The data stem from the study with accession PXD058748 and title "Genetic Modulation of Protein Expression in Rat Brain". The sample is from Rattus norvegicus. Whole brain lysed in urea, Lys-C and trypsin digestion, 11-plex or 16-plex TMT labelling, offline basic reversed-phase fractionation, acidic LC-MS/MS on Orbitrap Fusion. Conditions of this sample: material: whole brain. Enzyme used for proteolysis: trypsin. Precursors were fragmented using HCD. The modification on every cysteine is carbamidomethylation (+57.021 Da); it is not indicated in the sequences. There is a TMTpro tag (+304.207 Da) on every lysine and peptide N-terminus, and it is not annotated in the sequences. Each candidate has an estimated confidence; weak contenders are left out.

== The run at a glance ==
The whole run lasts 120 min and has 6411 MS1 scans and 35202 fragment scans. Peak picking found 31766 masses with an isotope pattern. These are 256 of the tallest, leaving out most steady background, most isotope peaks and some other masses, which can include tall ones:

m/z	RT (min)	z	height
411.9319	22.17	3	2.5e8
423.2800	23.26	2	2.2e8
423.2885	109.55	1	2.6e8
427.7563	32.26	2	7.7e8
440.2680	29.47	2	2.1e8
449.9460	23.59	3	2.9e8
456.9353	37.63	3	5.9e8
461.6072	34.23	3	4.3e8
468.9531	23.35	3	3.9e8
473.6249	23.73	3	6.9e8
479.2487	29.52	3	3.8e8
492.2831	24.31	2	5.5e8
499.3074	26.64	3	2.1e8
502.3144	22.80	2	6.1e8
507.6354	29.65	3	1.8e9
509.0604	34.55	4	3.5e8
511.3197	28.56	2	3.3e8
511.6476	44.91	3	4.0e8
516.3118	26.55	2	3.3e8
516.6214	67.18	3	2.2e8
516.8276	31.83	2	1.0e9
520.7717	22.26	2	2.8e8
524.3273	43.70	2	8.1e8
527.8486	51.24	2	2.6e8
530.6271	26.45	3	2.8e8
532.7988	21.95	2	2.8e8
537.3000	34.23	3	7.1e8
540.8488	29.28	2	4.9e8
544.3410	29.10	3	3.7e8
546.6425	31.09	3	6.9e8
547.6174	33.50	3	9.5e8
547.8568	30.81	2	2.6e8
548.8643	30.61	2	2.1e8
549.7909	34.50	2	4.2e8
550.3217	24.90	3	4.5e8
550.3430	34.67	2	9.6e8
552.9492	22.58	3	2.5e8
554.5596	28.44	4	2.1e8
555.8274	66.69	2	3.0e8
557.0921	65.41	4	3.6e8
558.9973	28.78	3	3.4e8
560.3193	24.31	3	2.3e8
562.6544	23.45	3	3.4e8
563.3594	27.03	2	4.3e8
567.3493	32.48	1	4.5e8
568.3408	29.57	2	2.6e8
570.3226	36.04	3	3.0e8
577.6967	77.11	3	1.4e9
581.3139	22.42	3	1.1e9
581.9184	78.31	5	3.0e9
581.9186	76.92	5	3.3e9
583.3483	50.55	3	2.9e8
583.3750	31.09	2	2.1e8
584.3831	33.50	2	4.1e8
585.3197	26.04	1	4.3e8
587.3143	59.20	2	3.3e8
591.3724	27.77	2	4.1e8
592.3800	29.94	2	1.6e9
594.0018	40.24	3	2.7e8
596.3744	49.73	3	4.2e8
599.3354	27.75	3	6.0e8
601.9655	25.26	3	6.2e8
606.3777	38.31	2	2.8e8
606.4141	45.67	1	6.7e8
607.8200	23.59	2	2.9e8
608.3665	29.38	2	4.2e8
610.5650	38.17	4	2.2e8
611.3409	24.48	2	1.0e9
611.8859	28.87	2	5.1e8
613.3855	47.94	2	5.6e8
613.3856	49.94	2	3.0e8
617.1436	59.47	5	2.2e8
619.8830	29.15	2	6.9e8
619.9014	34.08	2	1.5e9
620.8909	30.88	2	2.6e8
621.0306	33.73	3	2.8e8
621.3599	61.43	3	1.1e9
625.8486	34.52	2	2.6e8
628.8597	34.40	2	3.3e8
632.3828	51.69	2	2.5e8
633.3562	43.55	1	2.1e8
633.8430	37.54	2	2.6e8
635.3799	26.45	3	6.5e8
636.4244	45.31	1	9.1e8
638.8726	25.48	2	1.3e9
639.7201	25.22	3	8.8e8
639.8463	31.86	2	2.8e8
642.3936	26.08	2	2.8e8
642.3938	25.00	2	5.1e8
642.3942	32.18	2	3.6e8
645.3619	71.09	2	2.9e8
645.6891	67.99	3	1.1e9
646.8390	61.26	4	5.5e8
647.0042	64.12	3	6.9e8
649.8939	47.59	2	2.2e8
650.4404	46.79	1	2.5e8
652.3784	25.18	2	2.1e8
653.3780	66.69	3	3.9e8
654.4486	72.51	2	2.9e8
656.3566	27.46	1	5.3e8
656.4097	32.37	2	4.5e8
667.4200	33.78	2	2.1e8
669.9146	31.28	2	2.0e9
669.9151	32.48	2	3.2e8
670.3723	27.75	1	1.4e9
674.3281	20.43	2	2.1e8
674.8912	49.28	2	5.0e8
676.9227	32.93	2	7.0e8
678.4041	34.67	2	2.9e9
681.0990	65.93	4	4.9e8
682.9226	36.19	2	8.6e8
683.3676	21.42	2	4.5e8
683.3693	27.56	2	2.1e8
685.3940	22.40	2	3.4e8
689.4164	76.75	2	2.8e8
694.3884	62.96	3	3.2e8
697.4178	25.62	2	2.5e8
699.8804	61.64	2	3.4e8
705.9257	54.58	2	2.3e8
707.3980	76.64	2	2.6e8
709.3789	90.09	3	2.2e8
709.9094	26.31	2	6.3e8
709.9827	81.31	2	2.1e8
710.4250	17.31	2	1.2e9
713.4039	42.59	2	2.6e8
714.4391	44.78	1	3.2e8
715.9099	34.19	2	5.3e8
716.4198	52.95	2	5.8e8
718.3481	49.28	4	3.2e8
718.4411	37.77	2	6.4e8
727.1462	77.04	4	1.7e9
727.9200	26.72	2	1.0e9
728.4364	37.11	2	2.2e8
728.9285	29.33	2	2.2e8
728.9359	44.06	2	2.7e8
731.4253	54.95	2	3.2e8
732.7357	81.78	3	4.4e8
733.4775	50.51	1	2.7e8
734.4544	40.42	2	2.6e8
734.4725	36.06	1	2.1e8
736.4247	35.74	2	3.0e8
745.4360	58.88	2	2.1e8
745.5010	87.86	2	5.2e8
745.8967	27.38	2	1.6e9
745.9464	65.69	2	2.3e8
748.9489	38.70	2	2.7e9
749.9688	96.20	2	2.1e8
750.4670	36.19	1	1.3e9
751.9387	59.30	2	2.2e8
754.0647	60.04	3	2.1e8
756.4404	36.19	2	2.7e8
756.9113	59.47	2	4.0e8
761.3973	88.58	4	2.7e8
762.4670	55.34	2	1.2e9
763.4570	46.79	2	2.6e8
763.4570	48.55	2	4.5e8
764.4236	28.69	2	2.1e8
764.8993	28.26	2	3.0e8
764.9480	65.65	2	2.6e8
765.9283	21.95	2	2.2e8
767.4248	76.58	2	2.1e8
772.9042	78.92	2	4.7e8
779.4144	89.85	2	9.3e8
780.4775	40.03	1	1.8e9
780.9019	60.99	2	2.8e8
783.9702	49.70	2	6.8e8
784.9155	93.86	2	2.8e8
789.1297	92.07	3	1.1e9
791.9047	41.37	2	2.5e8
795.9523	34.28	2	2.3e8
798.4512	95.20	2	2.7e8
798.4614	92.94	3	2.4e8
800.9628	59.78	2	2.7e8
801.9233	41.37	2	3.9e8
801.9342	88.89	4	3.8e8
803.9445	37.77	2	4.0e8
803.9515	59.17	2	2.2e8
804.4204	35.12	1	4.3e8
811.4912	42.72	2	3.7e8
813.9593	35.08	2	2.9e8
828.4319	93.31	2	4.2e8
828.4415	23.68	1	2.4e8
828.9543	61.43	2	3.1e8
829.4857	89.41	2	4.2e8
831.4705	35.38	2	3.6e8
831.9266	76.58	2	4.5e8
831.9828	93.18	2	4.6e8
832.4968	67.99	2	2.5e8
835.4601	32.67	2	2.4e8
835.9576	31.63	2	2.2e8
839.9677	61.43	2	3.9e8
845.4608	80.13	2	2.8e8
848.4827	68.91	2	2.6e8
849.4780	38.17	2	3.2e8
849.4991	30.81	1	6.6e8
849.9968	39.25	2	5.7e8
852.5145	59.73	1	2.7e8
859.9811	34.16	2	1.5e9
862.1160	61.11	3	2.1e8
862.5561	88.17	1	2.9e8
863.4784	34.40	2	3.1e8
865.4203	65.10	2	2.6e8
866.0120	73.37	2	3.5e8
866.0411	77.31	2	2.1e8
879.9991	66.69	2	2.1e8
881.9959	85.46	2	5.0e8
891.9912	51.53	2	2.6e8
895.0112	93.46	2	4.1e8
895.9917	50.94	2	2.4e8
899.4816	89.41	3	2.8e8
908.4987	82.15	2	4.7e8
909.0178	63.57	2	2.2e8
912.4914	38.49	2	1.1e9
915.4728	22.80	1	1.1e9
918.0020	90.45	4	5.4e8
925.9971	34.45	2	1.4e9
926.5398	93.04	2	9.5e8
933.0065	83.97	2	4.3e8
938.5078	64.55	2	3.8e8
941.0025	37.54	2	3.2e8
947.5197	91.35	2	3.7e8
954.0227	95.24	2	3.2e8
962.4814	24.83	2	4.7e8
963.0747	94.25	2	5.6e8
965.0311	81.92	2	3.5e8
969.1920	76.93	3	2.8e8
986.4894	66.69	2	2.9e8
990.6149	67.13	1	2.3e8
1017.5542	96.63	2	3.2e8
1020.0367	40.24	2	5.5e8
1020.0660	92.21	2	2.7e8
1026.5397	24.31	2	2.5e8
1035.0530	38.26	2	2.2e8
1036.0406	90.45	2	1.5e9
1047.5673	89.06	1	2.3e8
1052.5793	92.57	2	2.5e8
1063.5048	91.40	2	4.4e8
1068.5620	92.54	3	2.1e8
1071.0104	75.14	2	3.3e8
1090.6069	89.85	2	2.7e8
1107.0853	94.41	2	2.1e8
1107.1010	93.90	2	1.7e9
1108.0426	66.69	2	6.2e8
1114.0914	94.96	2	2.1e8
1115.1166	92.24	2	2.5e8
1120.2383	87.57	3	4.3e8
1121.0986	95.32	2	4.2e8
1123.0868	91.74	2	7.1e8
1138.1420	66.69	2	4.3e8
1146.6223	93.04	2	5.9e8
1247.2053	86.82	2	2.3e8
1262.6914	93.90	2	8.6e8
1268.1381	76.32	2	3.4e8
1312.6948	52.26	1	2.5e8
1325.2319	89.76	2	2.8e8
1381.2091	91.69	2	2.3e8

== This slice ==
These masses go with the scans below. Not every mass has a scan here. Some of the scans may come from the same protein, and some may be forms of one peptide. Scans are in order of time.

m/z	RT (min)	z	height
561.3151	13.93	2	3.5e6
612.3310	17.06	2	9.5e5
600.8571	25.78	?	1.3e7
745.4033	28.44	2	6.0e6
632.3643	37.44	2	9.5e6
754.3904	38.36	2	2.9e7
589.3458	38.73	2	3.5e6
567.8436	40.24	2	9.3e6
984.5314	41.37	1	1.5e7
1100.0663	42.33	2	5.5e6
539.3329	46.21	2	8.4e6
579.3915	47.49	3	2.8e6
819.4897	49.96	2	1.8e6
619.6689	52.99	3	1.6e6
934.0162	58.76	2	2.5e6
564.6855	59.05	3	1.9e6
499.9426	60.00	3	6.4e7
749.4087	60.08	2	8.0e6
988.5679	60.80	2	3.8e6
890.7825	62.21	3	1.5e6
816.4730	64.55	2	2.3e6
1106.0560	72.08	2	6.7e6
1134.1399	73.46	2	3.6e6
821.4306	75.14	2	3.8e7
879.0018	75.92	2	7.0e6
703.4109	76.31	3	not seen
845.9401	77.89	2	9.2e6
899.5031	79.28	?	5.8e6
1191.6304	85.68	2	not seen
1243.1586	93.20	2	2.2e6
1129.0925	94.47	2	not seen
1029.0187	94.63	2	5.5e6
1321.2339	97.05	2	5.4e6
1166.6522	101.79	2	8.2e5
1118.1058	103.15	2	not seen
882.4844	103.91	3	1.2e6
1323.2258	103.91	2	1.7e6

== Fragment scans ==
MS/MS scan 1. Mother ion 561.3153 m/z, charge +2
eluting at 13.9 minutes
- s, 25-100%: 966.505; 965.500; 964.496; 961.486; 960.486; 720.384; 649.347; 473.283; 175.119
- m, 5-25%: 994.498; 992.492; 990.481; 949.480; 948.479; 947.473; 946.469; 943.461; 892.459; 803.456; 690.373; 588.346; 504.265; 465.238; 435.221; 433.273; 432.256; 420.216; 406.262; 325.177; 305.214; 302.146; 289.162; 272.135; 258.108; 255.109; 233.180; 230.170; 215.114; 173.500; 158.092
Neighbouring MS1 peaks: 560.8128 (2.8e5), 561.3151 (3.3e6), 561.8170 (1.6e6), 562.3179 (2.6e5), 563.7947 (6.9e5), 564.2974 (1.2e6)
Likeliest peptide: TQDAINR
Est. probability: 0.99
Peak identities:
175.119  y1
289.162  y2
473.283  y4
406.262  b1
649.347  b3
720.384  b4
158.092  y1-NH3
272.135  y2-NH3
305.214  cleaved tag

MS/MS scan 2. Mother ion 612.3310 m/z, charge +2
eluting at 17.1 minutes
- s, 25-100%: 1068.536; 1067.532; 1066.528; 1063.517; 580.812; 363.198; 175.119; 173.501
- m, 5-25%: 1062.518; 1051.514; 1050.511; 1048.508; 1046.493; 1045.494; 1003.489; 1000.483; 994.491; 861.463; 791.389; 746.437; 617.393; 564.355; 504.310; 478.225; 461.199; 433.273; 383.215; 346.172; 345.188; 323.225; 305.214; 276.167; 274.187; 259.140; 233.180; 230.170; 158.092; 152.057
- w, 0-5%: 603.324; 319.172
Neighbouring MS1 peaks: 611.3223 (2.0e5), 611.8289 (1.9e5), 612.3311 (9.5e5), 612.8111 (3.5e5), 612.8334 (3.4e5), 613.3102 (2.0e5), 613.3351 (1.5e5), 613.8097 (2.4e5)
Likeliest peptide: QALEDSTR
Est. probability: 0.99
Peak identities:
175.119  y1
276.167  y2
363.198  y3
478.225  y4
791.389  y7
433.273  b1
504.310  b2
617.393  b3
746.437  b4
861.463  b5
158.092  y1-NH3
259.140  y2-NH3
345.188  y3-H2O
346.172  y3-NH3
461.199  y4-NH3
603.324  precursor-H2O 2+
305.214  cleaved tag

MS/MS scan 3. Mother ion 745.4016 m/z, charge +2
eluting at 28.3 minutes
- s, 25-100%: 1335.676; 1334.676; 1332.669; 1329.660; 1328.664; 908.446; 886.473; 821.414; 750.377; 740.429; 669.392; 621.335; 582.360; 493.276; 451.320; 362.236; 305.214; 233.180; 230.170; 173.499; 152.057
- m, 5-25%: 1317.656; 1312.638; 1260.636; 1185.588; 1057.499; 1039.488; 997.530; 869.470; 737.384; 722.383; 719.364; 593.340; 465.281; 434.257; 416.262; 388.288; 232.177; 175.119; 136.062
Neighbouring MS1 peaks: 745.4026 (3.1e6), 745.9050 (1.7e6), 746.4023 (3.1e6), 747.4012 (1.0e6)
Likeliest peptide: GMQEASMK
Est. probability: 0.99
Peak identities:
451.320  y1
582.360  y2
669.392  y3
740.429  y4
869.470  y5
997.530  y6
362.236  b1
493.276  b2
621.335  b3
750.377  b4
821.414  b5
908.446  b6
1039.488  b7
465.281  a2
593.340  a3
722.383  a4
305.214  cleaved tag

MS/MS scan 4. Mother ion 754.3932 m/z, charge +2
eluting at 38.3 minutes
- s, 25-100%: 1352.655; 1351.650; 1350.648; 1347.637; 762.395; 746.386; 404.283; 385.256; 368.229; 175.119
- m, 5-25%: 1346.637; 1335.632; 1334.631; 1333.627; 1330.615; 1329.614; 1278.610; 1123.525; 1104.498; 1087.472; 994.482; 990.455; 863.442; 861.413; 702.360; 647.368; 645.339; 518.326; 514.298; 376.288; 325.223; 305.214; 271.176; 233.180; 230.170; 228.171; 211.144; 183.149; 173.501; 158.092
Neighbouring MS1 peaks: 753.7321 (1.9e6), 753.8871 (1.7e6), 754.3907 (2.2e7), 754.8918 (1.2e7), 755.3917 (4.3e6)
Likeliest peptide: VNEDTMEPLR
Est. probability: 0.99
Peak identities:
175.119  y1
385.256  y3
514.298  y4
645.339  y5
746.386  y6
861.413  y7
990.455  y8
1104.498  y9
404.283  b1
518.326  b2
647.368  b3
762.395  b4
863.442  b5
994.482  b6
1123.525  b7
158.092  y1-NH3
271.176  y2-NH3
368.229  y3-NH3
1087.472  y9-NH3
376.288  a1
183.149  PL-CO internal
211.144  PL internal
305.214  cleaved tag

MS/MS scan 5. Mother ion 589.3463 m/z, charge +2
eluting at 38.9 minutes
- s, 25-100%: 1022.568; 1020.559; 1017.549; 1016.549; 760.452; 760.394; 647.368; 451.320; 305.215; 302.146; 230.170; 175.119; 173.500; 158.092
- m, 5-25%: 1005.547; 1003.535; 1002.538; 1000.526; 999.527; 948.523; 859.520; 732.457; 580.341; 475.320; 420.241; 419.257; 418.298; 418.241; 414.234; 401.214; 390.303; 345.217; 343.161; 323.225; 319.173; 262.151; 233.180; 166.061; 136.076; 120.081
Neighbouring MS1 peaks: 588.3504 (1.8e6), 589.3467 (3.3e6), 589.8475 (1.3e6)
Likeliest peptide: LGDGLVGSR
Est. probability: 0.99
Peak identities:
175.119  y1
262.151  y2
319.173  y3
418.241  y4
760.394  y8
418.298  b1
475.320  b2
647.368  b4
760.452  b5
859.520  b6
158.092  y1-NH3
302.146  y3-NH3
401.214  y4-NH3
390.303  a1
732.457  a5
580.341  precursor-H2O 2+
343.161  GDGL internal
305.215  cleaved tag

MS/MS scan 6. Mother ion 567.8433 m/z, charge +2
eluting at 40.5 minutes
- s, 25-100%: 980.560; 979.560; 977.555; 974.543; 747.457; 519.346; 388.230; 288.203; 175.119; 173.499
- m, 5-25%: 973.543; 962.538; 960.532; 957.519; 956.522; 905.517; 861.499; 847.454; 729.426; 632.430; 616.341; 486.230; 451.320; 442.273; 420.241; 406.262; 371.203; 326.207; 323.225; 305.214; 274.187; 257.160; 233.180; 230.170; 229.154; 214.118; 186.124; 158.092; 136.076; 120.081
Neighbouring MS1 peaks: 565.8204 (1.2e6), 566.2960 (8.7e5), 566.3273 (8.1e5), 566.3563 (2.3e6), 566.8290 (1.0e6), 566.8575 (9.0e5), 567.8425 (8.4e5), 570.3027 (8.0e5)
Likeliest peptide: TILDNVR
Est. probability: 0.99
Peak identities:
175.119  y1
274.187  y2
388.230  y3
616.341  y5
729.426  y6
406.262  b1
519.346  b2
632.430  b3
747.457  b4
861.499  b5
158.092  y1-NH3
257.160  y2-NH3
371.203  y3-NH3
486.230  y4-NH3
186.124  NV-CO internal
214.118  NV internal
305.214  cleaved tag

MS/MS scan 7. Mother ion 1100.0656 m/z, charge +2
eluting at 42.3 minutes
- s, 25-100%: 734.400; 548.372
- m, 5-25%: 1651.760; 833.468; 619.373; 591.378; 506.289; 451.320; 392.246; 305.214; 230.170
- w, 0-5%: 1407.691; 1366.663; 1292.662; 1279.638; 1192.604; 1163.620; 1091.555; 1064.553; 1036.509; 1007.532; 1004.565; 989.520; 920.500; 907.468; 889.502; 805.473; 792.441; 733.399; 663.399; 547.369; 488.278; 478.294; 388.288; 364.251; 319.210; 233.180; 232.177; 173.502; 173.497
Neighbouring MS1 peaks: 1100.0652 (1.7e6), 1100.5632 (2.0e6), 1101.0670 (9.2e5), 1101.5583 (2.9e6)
Likeliest peptide: SNIDVSSGVEDEDPK
Est. probability: 0.99
Peak identities:
451.320  y1
548.372  y2
663.399  y3
792.441  y4
907.468  y5
1036.509  y6
1192.604  y8
1279.638  y9
1366.663  y10
392.246  b1
506.289  b2
619.373  b3
734.400  b4
833.468  b5
920.500  b6
1007.532  b7
1064.553  b8
1163.620  b9
1292.662  b10
1407.691  b11
1651.760  b13
488.278  b2-H2O
989.520  b7-H2O
364.251  a1
478.294  a2
591.378  a3
805.473  a5
1091.555  precursor-NH3 2+
305.214  cleaved tag

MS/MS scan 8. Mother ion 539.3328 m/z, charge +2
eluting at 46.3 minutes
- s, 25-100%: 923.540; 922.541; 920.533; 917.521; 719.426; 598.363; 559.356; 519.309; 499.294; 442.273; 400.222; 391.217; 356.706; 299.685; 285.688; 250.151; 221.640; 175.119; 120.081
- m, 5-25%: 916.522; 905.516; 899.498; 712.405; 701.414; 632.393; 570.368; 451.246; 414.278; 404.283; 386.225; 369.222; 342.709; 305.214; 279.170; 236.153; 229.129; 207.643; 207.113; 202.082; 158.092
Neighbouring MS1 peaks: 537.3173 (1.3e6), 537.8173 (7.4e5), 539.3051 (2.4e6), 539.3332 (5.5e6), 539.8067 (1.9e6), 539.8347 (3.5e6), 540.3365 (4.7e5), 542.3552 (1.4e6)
Likeliest peptide: VDLSIAR
Est. probability: 0.60
Also possible: VDLSLAR (confidence 0.40)
The I/L forms fit the peaks equally well.
Peak identities (top candidate):
175.119  y1
559.356  y5
404.283  b1
519.309  b2
632.393  b3
719.426  b4
158.092  y1-NH3
229.129  y2-NH3
701.414  b4-H2O
305.214  cleaved tag

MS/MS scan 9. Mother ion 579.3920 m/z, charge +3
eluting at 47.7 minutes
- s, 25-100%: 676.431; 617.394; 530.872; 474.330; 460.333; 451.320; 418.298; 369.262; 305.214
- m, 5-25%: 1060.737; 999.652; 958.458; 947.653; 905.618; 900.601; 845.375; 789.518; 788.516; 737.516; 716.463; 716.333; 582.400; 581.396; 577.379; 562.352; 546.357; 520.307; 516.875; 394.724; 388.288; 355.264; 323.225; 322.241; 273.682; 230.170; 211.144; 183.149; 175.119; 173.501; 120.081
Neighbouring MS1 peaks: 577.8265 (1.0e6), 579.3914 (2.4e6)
Likeliest peptide: KPIIPQK
Est. probability: 0.95
Peak identities:
451.320  y1
676.431  y3
789.518  y4
999.652  y6
737.516  b1
369.262  b1 2+
947.653  b3
474.330  b3 2+
1060.737  b4
530.872  b4 2+
562.352  y2-NH3
183.149  PI-CO internal
211.144  PI internal
305.214  cleaved tag

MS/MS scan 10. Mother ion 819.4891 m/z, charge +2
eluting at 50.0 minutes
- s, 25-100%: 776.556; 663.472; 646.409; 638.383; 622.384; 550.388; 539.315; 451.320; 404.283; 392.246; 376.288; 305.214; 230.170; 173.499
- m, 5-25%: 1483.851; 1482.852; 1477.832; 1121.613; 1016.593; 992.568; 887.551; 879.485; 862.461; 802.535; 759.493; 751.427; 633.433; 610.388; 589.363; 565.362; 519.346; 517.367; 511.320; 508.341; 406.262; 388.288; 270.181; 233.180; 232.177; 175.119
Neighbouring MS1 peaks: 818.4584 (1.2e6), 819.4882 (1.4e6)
Likeliest peptide: VIEIQEGNK
Est. probability: 0.99
Peak identities:
451.320  y1
565.362  y2
622.384  y3
751.427  y4
879.485  y5
992.568  y6
1121.613  y7
404.283  b1
517.367  b2
646.409  b3
759.493  b4
887.551  b5
1016.593  b6
862.461  y5-NH3
376.288  a1
305.214  cleaved tag

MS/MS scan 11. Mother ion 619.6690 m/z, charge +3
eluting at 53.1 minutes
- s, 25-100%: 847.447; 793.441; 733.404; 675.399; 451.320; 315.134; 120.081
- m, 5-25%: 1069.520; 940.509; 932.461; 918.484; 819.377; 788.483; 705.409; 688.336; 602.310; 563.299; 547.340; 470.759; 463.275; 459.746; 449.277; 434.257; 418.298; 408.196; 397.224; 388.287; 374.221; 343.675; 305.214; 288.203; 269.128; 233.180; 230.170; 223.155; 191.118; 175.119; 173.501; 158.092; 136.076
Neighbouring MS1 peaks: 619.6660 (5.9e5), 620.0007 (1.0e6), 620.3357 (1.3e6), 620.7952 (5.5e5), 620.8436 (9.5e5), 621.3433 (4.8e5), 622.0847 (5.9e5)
Likeliest peptide: LEQLHIMQEQQR
Est. probability: 0.99
Peak identities:
175.119  y1
688.336  y5
819.377  y6
932.461  y7
1069.520  y8
418.298  b1
547.340  b2
675.399  b3
788.483  b4
463.275  b5 2+
158.092  y1-NH3
305.214  cleaved tag

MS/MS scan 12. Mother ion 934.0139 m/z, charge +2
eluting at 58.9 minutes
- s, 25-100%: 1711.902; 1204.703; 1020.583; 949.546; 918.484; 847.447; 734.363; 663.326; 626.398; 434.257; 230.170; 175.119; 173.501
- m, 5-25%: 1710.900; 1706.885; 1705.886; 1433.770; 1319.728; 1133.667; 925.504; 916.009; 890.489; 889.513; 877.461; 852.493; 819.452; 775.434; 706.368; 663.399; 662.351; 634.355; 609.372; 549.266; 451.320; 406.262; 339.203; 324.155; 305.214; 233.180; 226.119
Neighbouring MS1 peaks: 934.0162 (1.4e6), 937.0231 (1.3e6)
Likeliest peptide: ENDALAPPEPQIIR
Est. probability: 0.99
Peak identities:
175.119  y1
626.398  y5
852.493  y7
949.546  y8
1020.583  y9
1133.667  y10
1204.703  y11
1319.728  y12
1433.770  y13
434.257  b1
663.326  b3
734.363  b4
847.447  b5
918.484  b6
609.372  y5-NH3
406.262  a1
706.368  a4
819.452  a5
890.489  a6
925.504  precursor-NH3 2+
226.119  PQ internal
324.155  PPE internal
339.203  PQI internal
549.266  PPEPQ internal
662.351  PPEPQI internal
305.214  cleaved tag

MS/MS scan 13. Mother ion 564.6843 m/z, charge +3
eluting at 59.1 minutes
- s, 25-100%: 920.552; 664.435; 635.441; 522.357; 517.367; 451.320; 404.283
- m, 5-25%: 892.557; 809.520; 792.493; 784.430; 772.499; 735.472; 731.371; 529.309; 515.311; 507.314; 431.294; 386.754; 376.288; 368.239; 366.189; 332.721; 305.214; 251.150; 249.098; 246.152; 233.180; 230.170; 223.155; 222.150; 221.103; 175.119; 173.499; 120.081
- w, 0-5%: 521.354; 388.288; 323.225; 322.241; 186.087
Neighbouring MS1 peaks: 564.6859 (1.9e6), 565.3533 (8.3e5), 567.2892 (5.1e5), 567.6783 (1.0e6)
Likeliest peptide: VLFAVLYMK
Est. probability: 0.99
Peak identities:
451.320  y1
404.283  b1
517.367  b2
664.435  b3
735.472  b4
376.288  a1
120.081  immonium F
305.214  cleaved tag

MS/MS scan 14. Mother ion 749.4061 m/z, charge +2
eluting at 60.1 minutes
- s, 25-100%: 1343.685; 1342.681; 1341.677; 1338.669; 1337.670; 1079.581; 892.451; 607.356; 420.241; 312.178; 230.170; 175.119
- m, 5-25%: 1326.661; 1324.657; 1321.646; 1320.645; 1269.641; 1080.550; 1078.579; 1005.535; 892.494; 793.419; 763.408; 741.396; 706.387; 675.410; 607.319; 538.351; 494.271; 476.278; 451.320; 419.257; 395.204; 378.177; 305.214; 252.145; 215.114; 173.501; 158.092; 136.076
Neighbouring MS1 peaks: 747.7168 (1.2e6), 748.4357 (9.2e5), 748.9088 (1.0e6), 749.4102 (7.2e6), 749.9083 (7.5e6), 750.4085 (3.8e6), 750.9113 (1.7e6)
Likeliest peptide: DWGPALLEHR
Est. probability: 0.90
Peak identities:
175.119  y1
312.178  y2
892.494  y8
1078.579  y9
420.241  b1
158.092  y1-NH3
305.214  cleaved tag

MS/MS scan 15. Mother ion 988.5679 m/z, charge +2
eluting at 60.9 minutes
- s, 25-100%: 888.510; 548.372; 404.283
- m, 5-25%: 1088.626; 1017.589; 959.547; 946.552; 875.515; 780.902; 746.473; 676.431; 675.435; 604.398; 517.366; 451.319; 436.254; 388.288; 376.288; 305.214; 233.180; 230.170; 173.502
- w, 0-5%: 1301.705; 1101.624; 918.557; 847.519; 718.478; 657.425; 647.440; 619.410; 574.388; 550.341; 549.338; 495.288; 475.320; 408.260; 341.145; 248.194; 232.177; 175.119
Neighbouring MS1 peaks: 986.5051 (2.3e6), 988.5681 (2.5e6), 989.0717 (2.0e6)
Likeliest peptide: VLSAAEAAAPDGAPK
Est. probability: 0.99
Peak identities:
451.319  y1
548.372  y2
619.410  y3
676.431  y4
888.510  y6
959.547  y7
1101.624  y9
1301.705  y11
404.283  b1
517.366  b2
604.398  b3
675.435  b4
746.473  b5
875.515  b6
946.552  b7
1017.589  b8
1088.626  b9
657.425  b4-H2O
376.288  a1
647.440  a4
718.478  a5
847.519  a6
918.557  a7
341.145  APDG internal
305.214  cleaved tag

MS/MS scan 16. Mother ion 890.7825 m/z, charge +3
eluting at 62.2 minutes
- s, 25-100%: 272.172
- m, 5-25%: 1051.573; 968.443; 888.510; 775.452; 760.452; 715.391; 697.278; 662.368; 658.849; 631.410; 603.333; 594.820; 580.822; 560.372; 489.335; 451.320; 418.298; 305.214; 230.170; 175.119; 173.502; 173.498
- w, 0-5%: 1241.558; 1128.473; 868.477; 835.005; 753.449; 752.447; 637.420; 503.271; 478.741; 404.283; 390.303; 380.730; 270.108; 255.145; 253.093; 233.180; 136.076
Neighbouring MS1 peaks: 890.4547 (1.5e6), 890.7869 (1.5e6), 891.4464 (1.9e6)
Likeliest peptide: LAAAEQYHQILCPGPSQDDPR
Est. probability: 0.99
Peak identities:
175.119  y1
272.172  y2
968.443  y9
1128.473  y10
1241.558  y11
418.298  b1
489.335  b2
560.372  b3
631.410  b4
760.452  b5
888.510  b6
1051.573  b7
594.820  b8 2+
658.849  b9 2+
715.391  b10 2+
255.145  y2-NH3
390.303  a1
136.076  immonium Y
305.214  cleaved tag
Apparently also in the isolation window: VEELPGDSGVEFTHDDSVK, charge 3, m/z 890.12; its peaks: y1 451.320, y3 637.420, b3 662.368, y4 752.447, b4 775.452

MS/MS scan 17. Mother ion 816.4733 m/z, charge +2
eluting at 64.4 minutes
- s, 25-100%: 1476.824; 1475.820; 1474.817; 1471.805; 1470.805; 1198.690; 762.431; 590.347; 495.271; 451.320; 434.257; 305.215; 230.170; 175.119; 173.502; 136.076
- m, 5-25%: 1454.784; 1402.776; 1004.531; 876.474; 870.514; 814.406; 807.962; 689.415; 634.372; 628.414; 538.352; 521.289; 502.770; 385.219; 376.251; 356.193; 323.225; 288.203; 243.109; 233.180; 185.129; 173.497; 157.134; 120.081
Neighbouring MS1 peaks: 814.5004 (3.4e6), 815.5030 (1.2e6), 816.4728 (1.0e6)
Likeliest peptide: ESLQNQLINIR
Est. probability: 0.99
Peak identities:
175.119  y1
288.203  y2
628.414  y5
870.514  y7
1198.690  y10
434.257  b1
521.289  b2
634.372  b3
762.431  b4
876.474  b5
1004.531  b6
385.219  y3-NH3
807.962  precursor-NH3 2+
356.193  LQN internal
305.215  cleaved tag

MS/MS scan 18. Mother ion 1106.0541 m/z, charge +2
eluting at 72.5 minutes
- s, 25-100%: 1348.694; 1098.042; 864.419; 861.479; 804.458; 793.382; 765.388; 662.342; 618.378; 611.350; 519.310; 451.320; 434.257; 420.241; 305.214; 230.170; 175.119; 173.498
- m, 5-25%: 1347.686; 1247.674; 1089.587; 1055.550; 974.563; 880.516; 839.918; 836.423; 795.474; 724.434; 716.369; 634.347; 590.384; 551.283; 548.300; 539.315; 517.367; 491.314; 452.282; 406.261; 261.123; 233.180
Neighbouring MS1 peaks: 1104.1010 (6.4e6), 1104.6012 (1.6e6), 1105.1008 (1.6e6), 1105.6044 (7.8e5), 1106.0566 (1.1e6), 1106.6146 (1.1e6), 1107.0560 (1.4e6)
Likeliest peptide: ENNMAPYYEALCK
Est. probability: 0.99
Peak identities:
451.320  y1
611.350  y2
724.434  y3
795.474  y4
1347.686  y8
434.257  b1
548.300  b2
662.342  b3
793.382  b4
864.419  b5
406.261  a1
634.347  a3
765.388  a4
836.423  a5
305.214  cleaved tag
1348.694  y8 isotope

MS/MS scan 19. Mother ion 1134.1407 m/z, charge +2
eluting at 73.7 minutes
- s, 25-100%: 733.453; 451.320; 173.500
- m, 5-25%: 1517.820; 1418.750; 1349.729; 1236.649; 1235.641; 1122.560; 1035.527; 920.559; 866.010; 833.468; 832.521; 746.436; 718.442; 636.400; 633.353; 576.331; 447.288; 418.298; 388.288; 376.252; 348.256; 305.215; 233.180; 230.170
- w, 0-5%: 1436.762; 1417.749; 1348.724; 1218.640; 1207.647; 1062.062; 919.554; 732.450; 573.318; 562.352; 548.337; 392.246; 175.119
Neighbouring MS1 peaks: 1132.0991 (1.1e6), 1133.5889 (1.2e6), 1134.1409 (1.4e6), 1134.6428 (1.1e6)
Likeliest peptide: AAEGISSDSLLSVPGQK
Est. probability: 0.99
Peak identities:
451.320  y1
636.400  y3
733.453  y4
832.521  y5
919.554  y6
376.252  b1
447.288  b2
576.331  b3
633.353  b4
746.436  b5
833.468  b6
1035.527  b8
1122.560  b9
1235.641  b10
1348.724  b11
562.352  y2-NH3
1417.749  b12-H2O
348.256  a1
548.337  a3
718.442  a5
1207.647  a10
305.215  cleaved tag
920.559  y6 isotope
1236.649  b10 isotope

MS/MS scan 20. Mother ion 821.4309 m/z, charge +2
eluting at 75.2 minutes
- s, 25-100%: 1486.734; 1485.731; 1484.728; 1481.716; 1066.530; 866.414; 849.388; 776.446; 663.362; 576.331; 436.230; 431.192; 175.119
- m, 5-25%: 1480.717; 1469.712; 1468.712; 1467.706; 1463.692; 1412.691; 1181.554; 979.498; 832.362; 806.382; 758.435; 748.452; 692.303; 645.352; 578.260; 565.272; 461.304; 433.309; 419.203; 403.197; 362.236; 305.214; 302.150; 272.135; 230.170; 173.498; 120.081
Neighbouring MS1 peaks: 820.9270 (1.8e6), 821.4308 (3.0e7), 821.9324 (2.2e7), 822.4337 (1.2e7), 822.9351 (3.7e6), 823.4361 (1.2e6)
Likeliest peptide: GVDSIPGFEFNR
Est. probability: 0.99
Peak identities:
175.119  y1
436.230  y3
565.272  y4
866.414  y7
979.498  y8
1066.530  y9
1181.554  y10
362.236  b1
461.304  b2
576.331  b3
663.362  b4
776.446  b5
272.135  y2-NH3
419.203  y3-NH3
849.388  y7-NH3
645.352  b4-H2O
758.435  b5-H2O
433.309  a2
748.452  a5
302.150  PGF internal
431.192  PGFE internal
578.260  PGFEF internal
692.303  PGFEFN internal
120.081  immonium F
305.214  cleaved tag

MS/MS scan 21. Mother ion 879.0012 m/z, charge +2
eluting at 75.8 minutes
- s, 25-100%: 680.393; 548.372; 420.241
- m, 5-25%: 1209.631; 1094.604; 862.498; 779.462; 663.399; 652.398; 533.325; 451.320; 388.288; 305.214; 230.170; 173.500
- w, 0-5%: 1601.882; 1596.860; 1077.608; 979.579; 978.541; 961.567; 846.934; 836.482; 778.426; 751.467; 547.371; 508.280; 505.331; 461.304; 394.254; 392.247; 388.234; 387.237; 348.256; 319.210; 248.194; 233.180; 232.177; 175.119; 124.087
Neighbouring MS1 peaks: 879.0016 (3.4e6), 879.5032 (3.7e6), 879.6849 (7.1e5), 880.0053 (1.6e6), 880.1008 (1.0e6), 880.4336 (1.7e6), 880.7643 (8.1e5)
Likeliest peptide: DLFVTVDDPK
Est. probability: 0.99
Peak identities:
451.320  y1
548.372  y2
663.399  y3
778.426  y4
978.541  y6
1077.608  y7
420.241  b1
533.325  b2
680.393  b3
779.462  b4
979.579  b6
1094.604  b7
1209.631  b8
862.498  b5-H2O
961.567  b6-H2O
392.247  a1
505.331  a2
652.398  a3
751.467  a4
305.214  cleaved tag

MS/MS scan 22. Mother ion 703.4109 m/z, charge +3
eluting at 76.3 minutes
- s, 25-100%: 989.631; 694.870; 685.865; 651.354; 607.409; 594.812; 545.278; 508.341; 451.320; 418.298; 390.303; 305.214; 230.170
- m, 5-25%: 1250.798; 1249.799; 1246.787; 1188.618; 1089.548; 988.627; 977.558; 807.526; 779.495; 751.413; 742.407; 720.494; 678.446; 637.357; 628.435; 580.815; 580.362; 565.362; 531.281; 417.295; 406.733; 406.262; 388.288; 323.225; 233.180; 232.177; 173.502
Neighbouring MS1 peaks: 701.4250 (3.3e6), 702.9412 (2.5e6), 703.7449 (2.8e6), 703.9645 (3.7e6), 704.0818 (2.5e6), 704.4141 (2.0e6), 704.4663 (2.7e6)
Likeliest peptide: RDEPTGEVLSLVGK
Est. probability: 0.99
Peak identities:
451.320  y1
508.341  y2
607.409  y3
720.494  y4
807.526  y5
1089.548  b7
545.278  b7 2+
1188.618  b8
594.812  b8 2+
651.354  b9 2+
694.870  b10 2+
751.413  b11 2+
685.865  b10-H2O 2+
742.407  b11-H2O 2+
305.214  cleaved tag

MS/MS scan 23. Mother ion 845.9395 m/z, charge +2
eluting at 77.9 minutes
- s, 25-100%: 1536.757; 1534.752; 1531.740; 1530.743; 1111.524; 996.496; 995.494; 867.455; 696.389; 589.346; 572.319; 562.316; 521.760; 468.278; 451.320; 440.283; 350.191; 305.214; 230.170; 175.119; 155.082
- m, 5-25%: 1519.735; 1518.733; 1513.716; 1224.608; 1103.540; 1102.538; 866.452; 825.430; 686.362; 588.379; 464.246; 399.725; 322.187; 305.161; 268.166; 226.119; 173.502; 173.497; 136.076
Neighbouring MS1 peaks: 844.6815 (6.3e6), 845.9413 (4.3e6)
Likeliest peptide: YLDEYNPGIFR
Est. probability: 0.99
Peak identities:
175.119  y1
322.187  y2
589.346  y5
866.452  y7
995.494  y8
468.278  b1
696.389  b3
825.430  b4
1102.538  b6
305.161  y2-NH3
572.319  y5-NH3
686.362  y6-NH3
440.283  a1
268.166  PGI internal
136.076  immonium Y
305.214  cleaved tag

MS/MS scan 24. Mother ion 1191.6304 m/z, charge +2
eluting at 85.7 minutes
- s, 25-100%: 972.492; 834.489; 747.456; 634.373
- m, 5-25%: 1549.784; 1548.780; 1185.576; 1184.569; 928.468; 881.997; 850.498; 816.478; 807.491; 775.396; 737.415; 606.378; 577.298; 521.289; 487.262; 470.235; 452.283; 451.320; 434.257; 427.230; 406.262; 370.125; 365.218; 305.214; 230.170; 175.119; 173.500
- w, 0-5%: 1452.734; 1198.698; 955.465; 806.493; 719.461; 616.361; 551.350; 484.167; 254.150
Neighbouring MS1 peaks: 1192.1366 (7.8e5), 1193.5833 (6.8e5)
Likeliest peptide: ESLLSPPAVPDPGVMTPGSAR
Est. probability: 0.90
Peak identities:
175.119  y1
487.262  y5
972.492  y10
1184.569  y12
1548.780  y16
434.257  b1
521.289  b2
634.373  b3
747.456  b4
834.489  b5
1198.698  b9
470.235  y5-NH3
955.465  y10-NH3
616.361  b3-H2O
816.478  b5-H2O
406.262  a1
606.378  a3
719.461  a4
806.493  a5
254.150  PGV internal
365.218  PPAV internal
577.298  PPAVPD internal
305.214  cleaved tag
1185.576  y12 isotope

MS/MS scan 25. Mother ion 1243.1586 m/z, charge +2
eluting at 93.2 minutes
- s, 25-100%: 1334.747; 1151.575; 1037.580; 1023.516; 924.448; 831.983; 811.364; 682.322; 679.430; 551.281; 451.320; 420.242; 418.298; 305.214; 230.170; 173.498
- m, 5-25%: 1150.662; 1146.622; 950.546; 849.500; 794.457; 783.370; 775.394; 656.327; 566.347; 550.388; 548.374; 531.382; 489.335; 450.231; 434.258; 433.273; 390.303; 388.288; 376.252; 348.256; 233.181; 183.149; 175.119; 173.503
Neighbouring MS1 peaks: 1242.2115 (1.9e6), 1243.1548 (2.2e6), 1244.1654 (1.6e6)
Likeliest peptide: DMMELVQPSISGVDLDK
Est. probability: 0.99
Peak identities:
451.320  y1
566.347  y2
679.430  y3
794.457  y4
950.546  y6
1037.580  y7
1150.662  y8
1334.747  y10
420.242  b1
551.281  b2
682.322  b3
811.364  b4
924.448  b5
1023.516  b6
1151.575  b7
783.370  a4
305.214  cleaved tag

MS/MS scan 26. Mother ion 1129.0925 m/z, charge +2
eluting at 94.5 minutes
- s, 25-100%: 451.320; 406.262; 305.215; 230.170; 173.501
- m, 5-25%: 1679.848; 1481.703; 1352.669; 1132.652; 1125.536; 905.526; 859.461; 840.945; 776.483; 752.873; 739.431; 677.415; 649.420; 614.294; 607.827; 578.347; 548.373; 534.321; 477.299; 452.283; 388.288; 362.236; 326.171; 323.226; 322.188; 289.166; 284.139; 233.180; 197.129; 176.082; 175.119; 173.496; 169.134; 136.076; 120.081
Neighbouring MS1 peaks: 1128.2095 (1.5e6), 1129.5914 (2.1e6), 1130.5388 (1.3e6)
Likeliest peptide: TATVVELNPWVEYEFR
Est. probability: 0.99
Peak identities:
175.119  y1
322.188  y2
614.294  y4
1125.536  y8
1352.669  y10
1481.703  y11
1679.848  y13
406.262  b1
477.299  b2
578.347  b3
677.415  b4
776.483  b5
905.526  b6
1132.652  b8
649.420  a4
120.081  immonium F
136.076  immonium Y
305.215  cleaved tag

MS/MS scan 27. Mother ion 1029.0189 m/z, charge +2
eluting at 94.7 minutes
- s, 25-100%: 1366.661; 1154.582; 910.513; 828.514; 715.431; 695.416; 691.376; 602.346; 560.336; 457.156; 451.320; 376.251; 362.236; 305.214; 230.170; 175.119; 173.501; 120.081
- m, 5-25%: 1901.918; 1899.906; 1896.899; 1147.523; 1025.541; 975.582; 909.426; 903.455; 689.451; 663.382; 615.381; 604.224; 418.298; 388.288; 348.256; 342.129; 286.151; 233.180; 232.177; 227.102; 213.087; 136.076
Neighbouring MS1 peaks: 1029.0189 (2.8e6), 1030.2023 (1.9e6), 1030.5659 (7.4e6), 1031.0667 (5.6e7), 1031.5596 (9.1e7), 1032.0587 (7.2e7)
Likeliest peptide: GPTMPDEDFFSLIQR
Est. probability: 0.99
Peak identities:
175.119  y1
910.513  y7
1025.541  y8
1154.582  y9
1366.661  y11
362.236  b1
560.336  b3
691.376  b4
903.455  b6
1147.523  b8
286.151  y2-NH3
663.382  a4
213.087  PD internal
342.129  PDE internal
457.156  PDED internal
604.224  PDEDF internal
120.081  immonium F
305.214  cleaved tag

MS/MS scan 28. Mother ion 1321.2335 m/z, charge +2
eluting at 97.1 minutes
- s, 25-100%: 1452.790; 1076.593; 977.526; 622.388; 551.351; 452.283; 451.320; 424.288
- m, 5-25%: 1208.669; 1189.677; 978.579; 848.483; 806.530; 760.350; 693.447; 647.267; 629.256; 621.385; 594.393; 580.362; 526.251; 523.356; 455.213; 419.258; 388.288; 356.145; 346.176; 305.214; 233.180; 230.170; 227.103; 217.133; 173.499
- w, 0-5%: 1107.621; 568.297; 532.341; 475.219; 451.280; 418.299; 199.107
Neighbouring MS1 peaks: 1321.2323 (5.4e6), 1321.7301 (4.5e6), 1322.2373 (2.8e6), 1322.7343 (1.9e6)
Likeliest peptide: FVAPEEVLPFTEGDILEK
Est. probability: 0.99
Peak identities:
451.320  y1
580.362  y2
693.447  y3
806.530  y4
978.579  y6
1107.621  y7
1208.669  y8
1452.790  y10
452.283  b1
551.351  b2
622.388  b3
848.483  b5
977.526  b6
1076.593  b7
1189.677  b8
424.288  a1
523.356  a2
594.393  a3
199.107  PE-CO internal
227.103  PE internal
346.176  PFT internal
356.145  PEE internal
455.213  PEEV internal
475.219  PFTE internal
568.297  PEEVL internal
647.267  PFTEGD internal
305.214  cleaved tag

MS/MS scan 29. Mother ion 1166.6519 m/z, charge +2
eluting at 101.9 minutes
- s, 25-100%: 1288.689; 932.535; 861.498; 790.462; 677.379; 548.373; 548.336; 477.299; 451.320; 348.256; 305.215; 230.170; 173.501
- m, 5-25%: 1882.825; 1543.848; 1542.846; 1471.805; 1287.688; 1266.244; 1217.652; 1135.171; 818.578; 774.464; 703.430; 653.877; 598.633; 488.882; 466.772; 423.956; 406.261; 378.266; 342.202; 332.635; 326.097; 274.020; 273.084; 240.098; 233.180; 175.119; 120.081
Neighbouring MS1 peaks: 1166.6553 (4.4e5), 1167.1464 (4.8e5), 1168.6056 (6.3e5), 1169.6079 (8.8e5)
Likeliest peptide: TAAELAAIAGESELAASLALR
Est. probability: 0.90
Peak identities:
175.119  y1
1287.688  y13
1471.805  y15
1542.846  y16
406.261  b1
477.299  b2
548.336  b3
677.379  b4
790.462  b5
861.498  b6
932.535  b7
378.266  a1
305.215  cleaved tag
1543.848  y16 isotope

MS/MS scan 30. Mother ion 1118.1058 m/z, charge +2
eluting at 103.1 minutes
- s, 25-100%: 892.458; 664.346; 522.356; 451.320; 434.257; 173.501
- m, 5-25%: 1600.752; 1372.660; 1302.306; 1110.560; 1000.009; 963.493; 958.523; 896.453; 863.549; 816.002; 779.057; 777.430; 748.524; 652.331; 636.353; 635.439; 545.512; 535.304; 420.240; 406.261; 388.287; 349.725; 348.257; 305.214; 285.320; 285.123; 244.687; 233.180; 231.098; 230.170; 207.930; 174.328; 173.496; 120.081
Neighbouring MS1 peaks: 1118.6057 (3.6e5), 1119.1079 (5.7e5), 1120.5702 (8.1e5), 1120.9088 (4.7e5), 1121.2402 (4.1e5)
Likeliest peptide: ETELDAFFDDLLAK
Est. probability: 0.99
Peak identities:
451.320  y1
522.356  y2
635.439  y3
748.524  y4
863.549  y5
434.257  b1
535.304  b2
664.346  b3
777.430  b4
892.458  b5
963.493  b6
1110.560  b7
1372.660  b9
406.261  a1
636.353  a3
231.098  TE internal
120.081  immonium F
305.214  cleaved tag

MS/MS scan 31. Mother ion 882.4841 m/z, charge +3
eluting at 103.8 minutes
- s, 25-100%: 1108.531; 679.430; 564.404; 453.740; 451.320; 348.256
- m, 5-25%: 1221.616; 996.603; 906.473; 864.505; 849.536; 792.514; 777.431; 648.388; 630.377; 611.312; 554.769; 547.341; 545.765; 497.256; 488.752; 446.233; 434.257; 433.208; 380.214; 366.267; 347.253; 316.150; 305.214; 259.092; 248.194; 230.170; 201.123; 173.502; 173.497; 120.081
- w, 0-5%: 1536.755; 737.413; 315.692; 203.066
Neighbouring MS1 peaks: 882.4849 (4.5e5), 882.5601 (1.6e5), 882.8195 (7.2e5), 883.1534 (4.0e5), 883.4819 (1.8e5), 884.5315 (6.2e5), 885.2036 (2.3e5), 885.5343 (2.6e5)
Likeliest peptide: ELTEESDLLSDIFGLDLK
Est. probability: 0.99
Peak identities:
451.320  y1
564.404  y2
679.430  y3
792.514  y4
849.536  y5
996.603  y6
434.257  b1
547.341  b2
648.388  b3
777.431  b4
906.473  b5
1108.531  b7
1221.616  b8
1536.755  b11
630.377  b3-H2O
201.123  LS internal
203.066  SD internal
259.092  EE internal
316.150  SDL internal
433.208  DIFG internal
120.081  immonium F
305.214  cleaved tag

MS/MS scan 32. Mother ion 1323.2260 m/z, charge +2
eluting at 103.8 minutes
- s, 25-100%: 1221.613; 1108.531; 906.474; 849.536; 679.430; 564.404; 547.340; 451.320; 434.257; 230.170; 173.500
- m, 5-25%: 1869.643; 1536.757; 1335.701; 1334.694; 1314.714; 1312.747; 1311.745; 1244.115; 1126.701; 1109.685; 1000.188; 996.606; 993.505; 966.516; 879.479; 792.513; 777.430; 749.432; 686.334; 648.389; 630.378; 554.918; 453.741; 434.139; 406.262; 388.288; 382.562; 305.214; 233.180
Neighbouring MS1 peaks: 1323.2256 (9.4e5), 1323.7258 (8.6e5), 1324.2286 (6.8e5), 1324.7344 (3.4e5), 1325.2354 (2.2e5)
The same neutral mass as scan 31, in a different charge state and at about the same time. Shared peaks include scan 31's b8, b11, y1, y2, y3, y4, y5 and y6.
Likeliest peptide: ELTEESDLLSDIFGLDLK
Est. probability: 0.99
Peak identities:
451.320  y1
564.404  y2
679.430  y3
792.513  y4
849.536  y5
996.606  y6
1109.685  y7
1311.745  y9
434.257  b1
547.340  b2
648.389  b3
777.430  b4
906.474  b5
993.505  b6
1108.531  b7
1221.613  b8
1334.694  b9
1536.757  b11
630.378  b3-H2O
406.262  a1
749.432  a4
1314.714  precursor-NH3 2+
305.214  cleaved tag
1312.747  y9 isotope

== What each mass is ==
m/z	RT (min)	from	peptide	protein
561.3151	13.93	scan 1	TQDAINR	Ddrgk1
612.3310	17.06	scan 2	QALEDSTR	Clmn
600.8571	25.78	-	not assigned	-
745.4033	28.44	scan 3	GMQEASMK	Amph
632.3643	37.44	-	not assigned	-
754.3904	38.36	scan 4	VNEDTMEPLR	Slc27a1
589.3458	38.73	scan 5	LGDGLVGSR	Itih4
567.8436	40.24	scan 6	TILDNVR	Scrn3
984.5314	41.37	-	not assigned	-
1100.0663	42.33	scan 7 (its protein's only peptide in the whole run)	SNIDVSSGVEDEDPK	Pitpnm3 (rests on one peptide)
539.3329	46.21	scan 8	VDLSIAR (I or L uncertain)	Fgb (or a close relative)
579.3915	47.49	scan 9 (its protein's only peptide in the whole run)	KPIIPQK	Protein polybromo-1 (A6KG07) (rests on one peptide)
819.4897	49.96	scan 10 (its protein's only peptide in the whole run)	VIEIQEGNK	Scn3a (rests on one peptide)
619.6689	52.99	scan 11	LEQLHIMQEQQR	Scyl2
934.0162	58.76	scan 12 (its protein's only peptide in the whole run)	ENDALAPPEPQIIR	Mdm1 (rests on one peptide)
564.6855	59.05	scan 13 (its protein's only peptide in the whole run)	VLFAVLYMK	Or5ac23 (rests on one peptide)
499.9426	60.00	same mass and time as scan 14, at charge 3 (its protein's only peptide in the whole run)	DWGPALLEHR	Slc6a9 (rests on one peptide)
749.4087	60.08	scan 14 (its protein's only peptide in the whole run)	DWGPALLEHR	Slc6a9 (rests on one peptide)
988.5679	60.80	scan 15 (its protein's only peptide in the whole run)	VLSAAEAAAPDGAPK	Naa30 (rests on one peptide)
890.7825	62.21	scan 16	LAAAEQYHQILCPGPSQDDPR	Smyd5
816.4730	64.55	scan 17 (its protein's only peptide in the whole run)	ESLQNQLINIR	Plekha6 (rests on one peptide)
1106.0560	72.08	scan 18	ENNMAPYYEALCK	Psmd6
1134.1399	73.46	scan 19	AAEGISSDSLLSVPGQK	Dmxl2
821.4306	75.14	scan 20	GVDSIPGFEFNR	Rnpep
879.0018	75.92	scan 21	DLFVTVDDPK	Snx30
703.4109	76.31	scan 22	RDEPTGEVLSLVGK	Snrnp200
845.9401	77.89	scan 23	YLDEYNPGIFR	Dmxl2
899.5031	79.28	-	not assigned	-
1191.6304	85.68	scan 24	ESLLSPPAVPDPGVMTPGSAR	Cep170b
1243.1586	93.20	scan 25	DMMELVQPSISGVDLDK	Scgn
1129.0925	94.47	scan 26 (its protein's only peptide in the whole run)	TATVVELNPWVEYEFR	Cntn3 (rests on one peptide)
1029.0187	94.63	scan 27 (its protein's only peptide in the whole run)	GPTMPDEDFFSLIQR	Gpsm1 (rests on one peptide)
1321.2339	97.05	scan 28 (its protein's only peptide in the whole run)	FVAPEEVLPFTEGDILEK	Eif2b2 (rests on one peptide)
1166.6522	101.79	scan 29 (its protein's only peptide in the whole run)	TAAELAAIAGESELAASLALR	Gemin5 (rests on one peptide)
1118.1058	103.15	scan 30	ETELDAFFDDLLAK	Scgn
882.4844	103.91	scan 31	ELTEESDLLSDIFGLDLK	Ryr2
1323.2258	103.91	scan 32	ELTEESDLLSDIFGLDLK	Ryr2

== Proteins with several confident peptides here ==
- Scans 19 and 23: 2 peptides of Dmx-like 2 (Dmxl2, F1M3W5). These scans cover residues 526-536 and 926-942 of its 3056 residues.
- Scans 25 and 30: 2 peptides of Secretagogin (Scgn, Q6R556). These scans cover residues 34-47 and 228-244 of its 276 residues.